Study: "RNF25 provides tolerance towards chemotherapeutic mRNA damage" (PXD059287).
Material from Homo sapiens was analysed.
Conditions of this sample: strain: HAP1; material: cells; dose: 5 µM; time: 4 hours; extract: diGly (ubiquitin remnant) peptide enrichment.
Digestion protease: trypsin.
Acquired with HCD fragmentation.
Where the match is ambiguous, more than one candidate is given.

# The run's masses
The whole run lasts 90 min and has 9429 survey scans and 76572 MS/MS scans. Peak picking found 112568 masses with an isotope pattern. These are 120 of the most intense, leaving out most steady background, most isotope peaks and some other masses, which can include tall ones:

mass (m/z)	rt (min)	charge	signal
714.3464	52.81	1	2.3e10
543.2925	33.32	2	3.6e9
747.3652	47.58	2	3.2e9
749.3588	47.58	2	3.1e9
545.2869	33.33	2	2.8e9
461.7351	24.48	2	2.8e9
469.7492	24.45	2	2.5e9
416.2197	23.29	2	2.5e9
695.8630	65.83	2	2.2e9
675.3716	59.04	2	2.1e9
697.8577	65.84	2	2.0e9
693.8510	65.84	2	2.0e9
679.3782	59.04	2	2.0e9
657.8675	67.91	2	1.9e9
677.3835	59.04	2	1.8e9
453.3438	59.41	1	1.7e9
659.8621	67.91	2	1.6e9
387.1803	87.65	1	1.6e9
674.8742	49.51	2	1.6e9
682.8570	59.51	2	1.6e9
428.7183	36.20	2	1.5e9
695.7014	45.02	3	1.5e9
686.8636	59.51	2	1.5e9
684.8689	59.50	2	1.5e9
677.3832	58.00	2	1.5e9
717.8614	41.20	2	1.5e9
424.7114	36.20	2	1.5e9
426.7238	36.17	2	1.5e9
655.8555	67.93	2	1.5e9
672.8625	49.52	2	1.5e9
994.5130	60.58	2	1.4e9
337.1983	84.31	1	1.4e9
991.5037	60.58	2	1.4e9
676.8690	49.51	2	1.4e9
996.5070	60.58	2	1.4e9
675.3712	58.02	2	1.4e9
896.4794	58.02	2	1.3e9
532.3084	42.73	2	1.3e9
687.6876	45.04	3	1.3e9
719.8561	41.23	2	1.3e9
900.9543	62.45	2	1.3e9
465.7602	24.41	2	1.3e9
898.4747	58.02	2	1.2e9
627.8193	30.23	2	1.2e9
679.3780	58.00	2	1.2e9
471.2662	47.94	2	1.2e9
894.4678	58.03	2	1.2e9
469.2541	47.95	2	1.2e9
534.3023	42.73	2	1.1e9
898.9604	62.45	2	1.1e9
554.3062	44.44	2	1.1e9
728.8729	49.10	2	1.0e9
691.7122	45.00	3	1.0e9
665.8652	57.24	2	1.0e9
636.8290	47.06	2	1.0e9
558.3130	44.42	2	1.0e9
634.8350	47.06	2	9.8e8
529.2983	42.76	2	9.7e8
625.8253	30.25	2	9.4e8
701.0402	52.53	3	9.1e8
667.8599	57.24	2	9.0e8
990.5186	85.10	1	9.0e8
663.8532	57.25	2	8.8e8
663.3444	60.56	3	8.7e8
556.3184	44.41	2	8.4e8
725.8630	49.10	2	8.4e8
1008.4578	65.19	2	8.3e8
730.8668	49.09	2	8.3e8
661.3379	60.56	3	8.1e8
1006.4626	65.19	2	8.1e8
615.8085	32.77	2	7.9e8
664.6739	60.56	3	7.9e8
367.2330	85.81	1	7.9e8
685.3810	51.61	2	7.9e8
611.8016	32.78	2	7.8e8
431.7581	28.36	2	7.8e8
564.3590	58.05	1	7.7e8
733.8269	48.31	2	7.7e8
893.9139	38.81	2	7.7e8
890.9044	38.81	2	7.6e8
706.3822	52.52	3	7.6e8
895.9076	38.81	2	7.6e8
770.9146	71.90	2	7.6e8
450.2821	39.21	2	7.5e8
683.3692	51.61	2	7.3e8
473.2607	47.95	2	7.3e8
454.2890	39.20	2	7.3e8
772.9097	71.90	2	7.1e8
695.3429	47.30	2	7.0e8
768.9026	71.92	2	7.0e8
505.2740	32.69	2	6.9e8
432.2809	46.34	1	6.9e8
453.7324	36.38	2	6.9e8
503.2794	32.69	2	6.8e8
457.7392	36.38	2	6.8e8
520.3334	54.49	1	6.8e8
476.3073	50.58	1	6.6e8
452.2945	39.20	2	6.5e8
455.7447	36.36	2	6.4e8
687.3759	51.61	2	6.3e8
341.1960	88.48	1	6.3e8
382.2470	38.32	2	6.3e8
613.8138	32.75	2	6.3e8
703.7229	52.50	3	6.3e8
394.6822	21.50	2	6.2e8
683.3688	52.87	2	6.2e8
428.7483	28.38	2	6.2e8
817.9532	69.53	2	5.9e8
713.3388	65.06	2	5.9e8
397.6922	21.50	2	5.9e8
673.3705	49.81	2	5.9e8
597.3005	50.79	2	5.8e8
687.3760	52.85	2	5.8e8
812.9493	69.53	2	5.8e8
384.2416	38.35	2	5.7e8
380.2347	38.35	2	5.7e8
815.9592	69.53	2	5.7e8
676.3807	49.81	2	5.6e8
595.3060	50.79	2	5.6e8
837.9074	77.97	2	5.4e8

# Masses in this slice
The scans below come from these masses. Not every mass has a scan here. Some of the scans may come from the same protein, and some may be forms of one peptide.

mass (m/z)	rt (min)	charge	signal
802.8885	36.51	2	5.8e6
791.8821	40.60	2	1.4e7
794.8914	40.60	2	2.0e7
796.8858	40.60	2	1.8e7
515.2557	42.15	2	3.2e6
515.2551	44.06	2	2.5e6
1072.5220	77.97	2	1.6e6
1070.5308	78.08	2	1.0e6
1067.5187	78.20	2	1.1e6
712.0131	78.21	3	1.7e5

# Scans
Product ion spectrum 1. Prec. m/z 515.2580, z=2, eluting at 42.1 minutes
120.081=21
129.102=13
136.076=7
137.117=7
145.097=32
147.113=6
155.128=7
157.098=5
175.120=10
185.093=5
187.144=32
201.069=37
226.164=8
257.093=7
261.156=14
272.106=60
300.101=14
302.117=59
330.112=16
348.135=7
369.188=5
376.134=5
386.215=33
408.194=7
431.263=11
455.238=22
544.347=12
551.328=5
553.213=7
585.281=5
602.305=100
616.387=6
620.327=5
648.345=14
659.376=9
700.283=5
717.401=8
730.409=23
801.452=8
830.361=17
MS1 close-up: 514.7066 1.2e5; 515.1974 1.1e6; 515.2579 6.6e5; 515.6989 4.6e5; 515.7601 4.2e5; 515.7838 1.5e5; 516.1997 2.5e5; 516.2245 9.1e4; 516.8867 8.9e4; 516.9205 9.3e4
Best hit: C[+125.0477]AADLGLNK - fairly confident, 90%
From: Adenosine 5'-monophosphoramidase HINT1 (HINT1, P49773)
Annotation:
120.081=21 ?
129.102=13 y1-H2O
136.076=7 ?
137.117=7 ?
145.097=32 ?
147.113=6 y1
155.128=7 ?
157.098=5 ?
175.120=10 ?
185.093=5 ?
187.144=32 ?
201.069=37 a1
226.164=8 ?
257.093=7 ?
261.156=14 y2
272.106=60 a2
300.101=14 b2
302.117=59 ?
330.112=16 ?
348.135=7 ?
369.188=5 ?
376.134=5 ?
386.215=33 ?
408.194=7 ?
431.263=11 y4
455.238=22 ?
544.347=12 y5
551.328=5 ?
553.213=7 ?
585.281=5 ?
602.305=100 ?
616.387=6 ?
620.327=5 ?
648.345=14 ?
659.376=9 y6
700.283=5 ?
717.401=8 ?
730.409=23 y7
801.452=8 y8
830.361=17 ?

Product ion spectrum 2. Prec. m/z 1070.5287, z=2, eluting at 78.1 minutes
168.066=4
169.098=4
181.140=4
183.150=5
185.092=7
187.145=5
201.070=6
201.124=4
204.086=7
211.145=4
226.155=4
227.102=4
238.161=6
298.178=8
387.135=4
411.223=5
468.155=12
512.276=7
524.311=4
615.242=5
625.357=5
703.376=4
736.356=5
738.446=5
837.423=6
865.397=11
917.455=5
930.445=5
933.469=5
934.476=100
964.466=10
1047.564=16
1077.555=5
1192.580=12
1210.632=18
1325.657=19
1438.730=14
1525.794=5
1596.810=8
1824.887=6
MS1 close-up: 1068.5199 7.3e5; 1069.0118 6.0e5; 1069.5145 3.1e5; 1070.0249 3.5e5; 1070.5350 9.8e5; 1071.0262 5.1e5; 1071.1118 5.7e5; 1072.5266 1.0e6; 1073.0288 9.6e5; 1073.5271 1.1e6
Best hit: TTLC[+125.0477]GTLDYLPPEMIEGR[+6.0201] - fairly confident, 90%
From: Aurora kinase A (AURKA, O14965)
Annotation:
168.066=4 ?
169.098=4 ?
181.140=4 y1
183.150=5 int. LP-CO
185.092=7 b2-H2O
187.145=5 ?
201.070=6 ?
201.124=4 ?
204.086=7 ?
211.145=4 int. LP
226.155=4 ?
227.102=4 int. PE
238.161=6 y2
298.178=8 b3-H2O
387.135=4 int. C[+125.0477]GT
411.223=5 ?
468.155=12 ?
512.276=7 ?
524.311=4 ?
615.242=5 ?
625.357=5 ?
703.376=4 ?
736.356=5 ?
738.446=5 ?
837.423=6 y7
865.397=11 ?
917.455=5 y8-NH3
930.445=5 ?
933.469=5 ?
934.476=100 y8
964.466=10 ?
1047.564=16 y9
1077.555=5 ?
1192.580=12 ?
1210.632=18 y10
1325.657=19 y11
1438.730=14 y12
1525.794=5 ?
1596.810=8 y14
1824.887=6 y15

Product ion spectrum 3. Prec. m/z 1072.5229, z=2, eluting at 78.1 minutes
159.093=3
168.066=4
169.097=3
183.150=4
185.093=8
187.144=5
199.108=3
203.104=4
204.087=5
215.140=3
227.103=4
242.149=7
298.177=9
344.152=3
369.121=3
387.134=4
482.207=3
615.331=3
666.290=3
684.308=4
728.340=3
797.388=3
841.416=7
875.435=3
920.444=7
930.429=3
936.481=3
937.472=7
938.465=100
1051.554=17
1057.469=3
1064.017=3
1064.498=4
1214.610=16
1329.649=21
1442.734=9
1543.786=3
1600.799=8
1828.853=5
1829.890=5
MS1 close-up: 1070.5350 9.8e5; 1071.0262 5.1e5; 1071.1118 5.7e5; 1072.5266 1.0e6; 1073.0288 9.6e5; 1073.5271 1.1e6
Against scan 2, this peptide measures about 3.99 Da heavier. Shifted by that mass: that scan's y2 to 242.149, y7 to 841.416, y8 to 938.465, y9 to 1051.554, y10 to 1214.610.
Best hit: TTLC[+125.0477]GTLDYLPPEMIEGR[+10.0083] - fairly confident, 90%
From: Aurora kinase A (AURKA, O14965)
Annotation:
159.093=3 ?
168.066=4 ?
169.097=3 ?
183.150=4 ?
185.093=8 b2-H2O
187.144=5 int. TL-CO
199.108=3 int. PE-CO
203.104=4 b2
204.087=5 ?
215.140=3 int. TL
227.103=4 int. PE
242.149=7 y2
298.177=9 b3-H2O
344.152=3 ?
369.121=3 int. C[+125.0477]GT-H2O
387.134=4 int. C[+125.0477]GT
482.207=3 ?
615.331=3 ?
666.290=3 ?
684.308=4 b6-H2O
728.340=3 ?
797.388=3 b7-H2O
841.416=7 y7
875.435=3 ?
920.444=7 y8-H2O
930.429=3 b8
936.481=3 ?
937.472=7 ?
938.465=100 y8
1051.554=17 y9
1057.469=3 ?
1064.017=3 precursor-NH3^2
1064.498=4 ?
1214.610=16 y10
1329.649=21 y11
1442.734=9 y12
1543.786=3 y13
1600.799=8 y14
1828.853=5 y15
1829.890=5 ?

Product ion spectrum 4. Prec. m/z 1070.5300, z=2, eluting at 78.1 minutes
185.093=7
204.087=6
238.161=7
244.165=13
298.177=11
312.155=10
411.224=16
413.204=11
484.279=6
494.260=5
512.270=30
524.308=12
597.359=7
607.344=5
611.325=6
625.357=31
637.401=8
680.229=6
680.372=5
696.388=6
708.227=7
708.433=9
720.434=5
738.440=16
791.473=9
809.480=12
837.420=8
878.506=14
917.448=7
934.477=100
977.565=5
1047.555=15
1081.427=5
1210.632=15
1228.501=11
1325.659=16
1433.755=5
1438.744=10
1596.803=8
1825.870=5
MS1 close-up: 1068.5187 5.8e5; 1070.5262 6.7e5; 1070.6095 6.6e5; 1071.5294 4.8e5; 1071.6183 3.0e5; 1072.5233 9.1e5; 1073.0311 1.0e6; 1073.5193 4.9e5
The same precursor as scan 2 and at about the same time. The peaks in common include scan 2's y2, y7, y8, y9, y10, y11, y12 and y14.
Best hit: TTLC[+125.0477]GTLDYLPPEMIEGR[+6.0201] - fairly confident, 90%
From: Aurora kinase A (AURKA, O14965)
Annotation:
185.093=7 b2-H2O
204.087=6 ?
238.161=7 y2
244.165=13 ?
298.177=11 b3-H2O
312.155=10 ?
411.224=16 ?
413.204=11 ?
484.279=6 ?
494.260=5 ?
512.270=30 ?
524.308=12 ?
597.359=7 ?
607.344=5 ?
611.325=6 y5
625.357=31 ?
637.401=8 ?
680.229=6 ?
680.372=5 ?
696.388=6 ?
708.227=7 ?
708.433=9 ?
720.434=5 ?
738.440=16 ?
791.473=9 ?
809.480=12 ?
837.420=8 y7
878.506=14 ?
917.448=7 y8-NH3
934.477=100 y8
977.565=5 ?
1047.555=15 y9
1081.427=5 ?
1210.632=15 y10
1228.501=11 ?
1325.659=16 y11
1433.755=5 ?
1438.744=10 y12
1596.803=8 y14
1825.870=5 ?

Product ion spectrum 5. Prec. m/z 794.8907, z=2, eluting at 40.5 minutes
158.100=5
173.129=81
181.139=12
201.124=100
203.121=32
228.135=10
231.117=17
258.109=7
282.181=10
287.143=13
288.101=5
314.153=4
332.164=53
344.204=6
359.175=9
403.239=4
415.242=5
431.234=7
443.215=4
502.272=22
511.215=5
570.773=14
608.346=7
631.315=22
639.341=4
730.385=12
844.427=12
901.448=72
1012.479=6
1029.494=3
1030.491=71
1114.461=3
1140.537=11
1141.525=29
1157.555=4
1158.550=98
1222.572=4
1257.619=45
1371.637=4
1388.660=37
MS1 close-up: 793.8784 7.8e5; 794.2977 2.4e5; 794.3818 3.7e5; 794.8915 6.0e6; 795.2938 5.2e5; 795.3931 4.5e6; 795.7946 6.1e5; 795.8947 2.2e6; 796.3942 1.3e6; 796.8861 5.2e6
Best hit: TVMVQEGNVESAYR(+6) - confident, 99%
From: Small ribosomal subunit protein bS21m (MRPS21, P82921)
Annotation:
158.100=5 ?
173.129=81 a2
181.139=12 y1
201.124=100 b2
203.121=32 int. VM-CO
228.135=10 int. VQ
231.117=17 int. VM
258.109=7 int. QE
282.181=10 ?
287.143=13 ?
288.101=5 ?
314.153=4 b3-H2O
332.164=53 b3
344.204=6 y2
359.175=9 int. MVQ
403.239=4 a4
415.242=5 y3
431.234=7 b4
443.215=4 ?
502.272=22 y4
511.215=5 ?
570.773=14 y10-H2O^2
608.346=7 ?
631.315=22 y5
639.341=4 ?
730.385=12 y6
844.427=12 y7
901.448=72 y8
1012.479=6 y9-H2O
1029.494=3 ?
1030.491=71 y9
1114.461=3 ?
1140.537=11 y10-H2O
1141.525=29 y10-NH3
1157.555=4 ?
1158.550=98 y10
1222.572=4 ?
1257.619=45 y11
1371.637=4 y12-NH3
1388.660=37 y12

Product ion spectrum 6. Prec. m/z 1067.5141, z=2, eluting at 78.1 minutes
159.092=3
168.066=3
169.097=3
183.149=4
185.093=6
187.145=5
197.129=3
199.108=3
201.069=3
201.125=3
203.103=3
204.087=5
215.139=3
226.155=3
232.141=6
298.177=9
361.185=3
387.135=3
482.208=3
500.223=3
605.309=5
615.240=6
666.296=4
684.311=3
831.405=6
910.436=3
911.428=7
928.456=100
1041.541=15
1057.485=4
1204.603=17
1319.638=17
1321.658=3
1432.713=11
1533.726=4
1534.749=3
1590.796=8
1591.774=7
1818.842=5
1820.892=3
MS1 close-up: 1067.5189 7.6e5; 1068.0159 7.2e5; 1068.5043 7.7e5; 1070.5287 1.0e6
Compared with scan 2, this peptide measures about 6.03 Da lighter. Shifted by that mass: scan 2's y7 to 831.405, y8 to 928.456, y9 to 1041.541, y10 to 1204.603, y11 to 1319.638.
Best hit: TTLC[+125.0477]GTLDYLPPEMIEGR - fairly confident, 90%
From: Aurora kinase A (AURKA, O14965)
Annotation:
159.092=3 ?
168.066=3 ?
169.097=3 ?
183.149=4 ?
185.093=6 b2-H2O
187.145=5 int. TL-CO
197.129=3 int. TL-H2O
199.108=3 ?
201.069=3 ?
201.125=3 ?
203.103=3 b2
204.087=5 ?
215.139=3 int. TL
226.155=3 ?
232.141=6 y2
298.177=9 b3-H2O
361.185=3 y3
387.135=3 int. C[+125.0477]GT
482.208=3 ?
500.223=3 ?
605.309=5 y5
615.240=6 ?
666.296=4 ?
684.311=3 ?
831.405=6 y7
910.436=3 ?
911.428=7 y8-NH3
928.456=100 y8
1041.541=15 y9
1057.485=4 ?
1204.603=17 y10
1319.638=17 y11
1321.658=3 ?
1432.713=11 y12
1533.726=4 ?
1534.749=3 ?
1590.796=8 y14
1591.774=7 ?
1818.842=5 y15
1820.892=3 ?

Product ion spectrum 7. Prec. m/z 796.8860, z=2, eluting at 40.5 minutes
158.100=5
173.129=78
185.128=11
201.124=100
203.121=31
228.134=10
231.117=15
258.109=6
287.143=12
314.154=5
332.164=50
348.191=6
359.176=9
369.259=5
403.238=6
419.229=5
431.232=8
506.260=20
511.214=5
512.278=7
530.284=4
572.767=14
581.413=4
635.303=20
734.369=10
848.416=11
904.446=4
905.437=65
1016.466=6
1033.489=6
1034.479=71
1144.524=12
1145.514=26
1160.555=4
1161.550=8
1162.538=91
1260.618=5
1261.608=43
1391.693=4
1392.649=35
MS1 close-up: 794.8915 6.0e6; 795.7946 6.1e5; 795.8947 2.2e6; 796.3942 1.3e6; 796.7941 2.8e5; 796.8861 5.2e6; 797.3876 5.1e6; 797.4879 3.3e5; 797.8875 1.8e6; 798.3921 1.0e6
Compared with scan 5, the neutral mass is about 3.99 Da heavier. The peaks in common include that scan's b2, b3 and b4. Shifted by that mass: scan 5's y1 to 185.128, y2 to 348.191, y3 to 419.229, y4 to 506.260, y5 to 635.303.
Best hit: TVMVQEGNVESAYR(+10) - confident, 99%
From: Small ribosomal subunit protein bS21m (MRPS21, P82921)
Annotation:
158.100=5 ?
173.129=78 a2
185.128=11 y1
201.124=100 b2
203.121=31 int. VM-CO
228.134=10 int. VQ
231.117=15 int. VM
258.109=6 int. QE
287.143=12 ?
314.154=5 b3-H2O
332.164=50 b3
348.191=6 y2
359.176=9 int. MVQ
369.259=5 ?
403.238=6 a4
419.229=5 y3
431.232=8 b4
506.260=20 y4
511.214=5 ?
512.278=7 ?
530.284=4 ?
572.767=14 y10-H2O^2
581.413=4 ?
635.303=20 y5
734.369=10 y6
848.416=11 y7
904.446=4 ?
905.437=65 y8
1016.466=6 y9-H2O
1033.489=6 ?
1034.479=71 y9
1144.524=12 y10-H2O
1145.514=26 y10-NH3
1160.555=4 ?
1161.550=8 ?
1162.538=91 y10
1260.618=5 ?
1261.608=43 y11
1391.693=4 ?
1392.649=35 y12

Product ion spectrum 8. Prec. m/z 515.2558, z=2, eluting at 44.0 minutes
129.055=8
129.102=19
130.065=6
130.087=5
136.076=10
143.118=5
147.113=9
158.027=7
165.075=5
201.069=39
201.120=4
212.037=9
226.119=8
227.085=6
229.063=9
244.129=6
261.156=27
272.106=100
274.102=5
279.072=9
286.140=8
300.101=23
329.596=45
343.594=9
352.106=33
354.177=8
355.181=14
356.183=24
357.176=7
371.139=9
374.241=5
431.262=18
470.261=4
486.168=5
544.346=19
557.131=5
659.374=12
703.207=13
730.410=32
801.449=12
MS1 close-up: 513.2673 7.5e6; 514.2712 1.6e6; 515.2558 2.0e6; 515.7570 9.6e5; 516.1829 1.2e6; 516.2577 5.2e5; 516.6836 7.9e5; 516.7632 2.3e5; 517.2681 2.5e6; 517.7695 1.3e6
The same precursor as scan 1, but 2 min later. Shared peaks include scan 1's b2, y1, y2, y4, y5, y6, y7 and y8.
Best hit: C[+125.0477]AADLGLNK - fairly confident, 90%
From: Adenosine 5'-monophosphoramidase HINT1 (HINT1, P49773)
Annotation:
129.055=8 ?
129.102=19 y1-H2O
130.065=6 ?
130.087=5 y1-NH3
136.076=10 ?
143.118=5 ?
147.113=9 y1
158.027=7 ?
165.075=5 ?
201.069=39 a1
201.120=4 ?
212.037=9 ?
226.119=8 ?
227.085=6 ?
229.063=9 ?
244.129=6 y2-NH3
261.156=27 y2
272.106=100 a2
274.102=5 ?
279.072=9 ?
286.140=8 int. DLG
300.101=23 b2
329.596=45 ?
343.594=9 ?
352.106=33 ?
354.177=8 ?
355.181=14 ?
356.183=24 ?
357.176=7 int. ADLG
371.139=9 b3
374.241=5 y3
431.262=18 y4
470.261=4 ?
486.168=5 b4
544.346=19 y5
557.131=5 ?
659.374=12 y6
703.207=13 ?
730.410=32 y7
801.449=12 y8

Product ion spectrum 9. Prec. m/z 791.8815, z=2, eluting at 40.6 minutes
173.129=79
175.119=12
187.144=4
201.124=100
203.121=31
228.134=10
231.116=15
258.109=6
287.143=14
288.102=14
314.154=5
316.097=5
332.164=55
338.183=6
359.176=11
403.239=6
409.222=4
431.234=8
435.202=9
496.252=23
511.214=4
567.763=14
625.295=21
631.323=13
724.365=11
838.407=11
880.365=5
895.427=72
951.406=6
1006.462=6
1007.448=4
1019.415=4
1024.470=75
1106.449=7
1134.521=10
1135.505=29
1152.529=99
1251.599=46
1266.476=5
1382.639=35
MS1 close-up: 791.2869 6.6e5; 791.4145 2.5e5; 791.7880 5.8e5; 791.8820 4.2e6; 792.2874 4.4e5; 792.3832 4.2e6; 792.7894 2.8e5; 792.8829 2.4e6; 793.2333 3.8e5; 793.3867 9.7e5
Against scan 5, the neutral mass is about 6.02 Da lighter. Shared peaks include scan 5's b2, b3 and b4. Shifted by that mass: scan 5's y1 to 175.119, y2 to 338.183, y3 to 409.222, y4 to 496.252, y5 to 625.295.
Best hit: TVMVQEGNVESAYR - confident, 99%
From: Small ribosomal subunit protein bS21m (MRPS21, P82921)
Annotation:
173.129=79 a2
175.119=12 y1
187.144=4 ?
201.124=100 b2
203.121=31 int. VM-CO
228.134=10 int. VQ
231.116=15 int. VM
258.109=6 int. QE
287.143=14 ?
288.102=14 ?
314.154=5 b3-H2O
316.097=5 ?
332.164=55 b3
338.183=6 y2
359.176=11 int. MVQ
403.239=6 a4
409.222=4 y3
431.234=8 b4
435.202=9 ?
496.252=23 y4
511.214=4 ?
567.763=14 y10-H2O^2
625.295=21 y5
631.323=13 ?
724.365=11 y6
838.407=11 y7
880.365=5 ?
895.427=72 y8
951.406=6 ?
1006.462=6 y9-H2O
1007.448=4 y9-NH3
1019.415=4 ?
1024.470=75 y9
1106.449=7 ?
1134.521=10 y10-H2O
1135.505=29 y10-NH3
1152.529=99 y10
1251.599=46 y11
1266.476=5 ?
1382.639=35 y12

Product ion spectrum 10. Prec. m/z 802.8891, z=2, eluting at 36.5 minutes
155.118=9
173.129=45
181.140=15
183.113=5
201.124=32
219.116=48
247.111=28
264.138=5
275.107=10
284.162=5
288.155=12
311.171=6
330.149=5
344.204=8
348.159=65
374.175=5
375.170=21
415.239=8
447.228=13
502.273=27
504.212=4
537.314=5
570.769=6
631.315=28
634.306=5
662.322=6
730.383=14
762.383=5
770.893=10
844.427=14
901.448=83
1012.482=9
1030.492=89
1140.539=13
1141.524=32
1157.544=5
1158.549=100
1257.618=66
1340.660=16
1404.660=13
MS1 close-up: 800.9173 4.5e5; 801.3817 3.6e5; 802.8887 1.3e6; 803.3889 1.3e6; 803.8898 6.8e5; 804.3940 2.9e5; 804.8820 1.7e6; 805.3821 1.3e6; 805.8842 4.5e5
Compared with scan 5, this peptide measures about 16.00 Da heavier. Shared peaks include scan 5's y4, y5, y6, y7, y8, y9, y10 and y11. Moved by the same mass: that scan's b3 to 348.159, b4 to 447.228, y12 to 1404.660.
Best hit: TVM(ox)VQEGNVESAYR(+6) - confident, 99%
From: Small ribosomal subunit protein bS21m (MRPS21, P82921)
Annotation:
155.118=9 ?
173.129=45 a2
181.140=15 y1
183.113=5 b2-H2O
201.124=32 b2
219.116=48 int. VM(ox)-CO
247.111=28 int. VM(ox)
264.138=5 ?
275.107=10 ?
284.162=5 b3-CH4SO
288.155=12 ?
311.171=6 ?
330.149=5 b3-H2O
344.204=8 y2
348.159=65 b3
374.175=5 ?
375.170=21 int. M(ox)VQ
415.239=8 y3
447.228=13 b4
502.273=27 y4
504.212=4 int. M(ox)VQE
537.314=5 ?
570.769=6 y10-H2O^2
631.315=28 y5
634.306=5 ?
662.322=6 ?
730.383=14 y6
762.383=5 ?
770.893=10 precursor-CH4SO^2
844.427=14 y7
901.448=83 y8
1012.482=9 y9-H2O
1030.492=89 y9
1140.539=13 y10-H2O
1141.524=32 y10-NH3
1157.544=5 ?
1158.549=100 y10
1257.618=66 y11
1340.660=16 y12-CH4SO
1404.660=13 y12

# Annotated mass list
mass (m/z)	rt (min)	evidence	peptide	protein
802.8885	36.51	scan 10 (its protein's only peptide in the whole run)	TVM(ox)VQEGNVESAYR(+6)	MRPS21 (rests on one peptide)
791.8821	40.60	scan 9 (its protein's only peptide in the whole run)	TVMVQEGNVESAYR	MRPS21 (rests on one peptide)
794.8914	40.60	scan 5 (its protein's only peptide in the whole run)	TVMVQEGNVESAYR(+6)	MRPS21 (rests on one peptide)
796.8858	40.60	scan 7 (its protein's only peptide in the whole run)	TVMVQEGNVESAYR(+10)	MRPS21 (rests on one peptide)
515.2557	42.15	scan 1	C[+125.0477]AADLGLNK	HINT1
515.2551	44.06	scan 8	C[+125.0477]AADLGLNK	HINT1
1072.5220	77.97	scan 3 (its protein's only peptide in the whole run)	TTLC[+125.0477]GTLDYLPPEMIEGR[+10.0083]	AURKA (rests on one peptide)
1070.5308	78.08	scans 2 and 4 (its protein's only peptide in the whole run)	TTLC[+125.0477]GTLDYLPPEMIEGR[+6.0201]	AURKA (rests on one peptide)
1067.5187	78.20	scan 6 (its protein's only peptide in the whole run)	TTLC[+125.0477]GTLDYLPPEMIEGR	AURKA (rests on one peptide)
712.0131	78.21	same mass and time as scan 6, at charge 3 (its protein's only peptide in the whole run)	TTLC[+125.0477]GTLDYLPPEMIEGR	AURKA (rests on one peptide)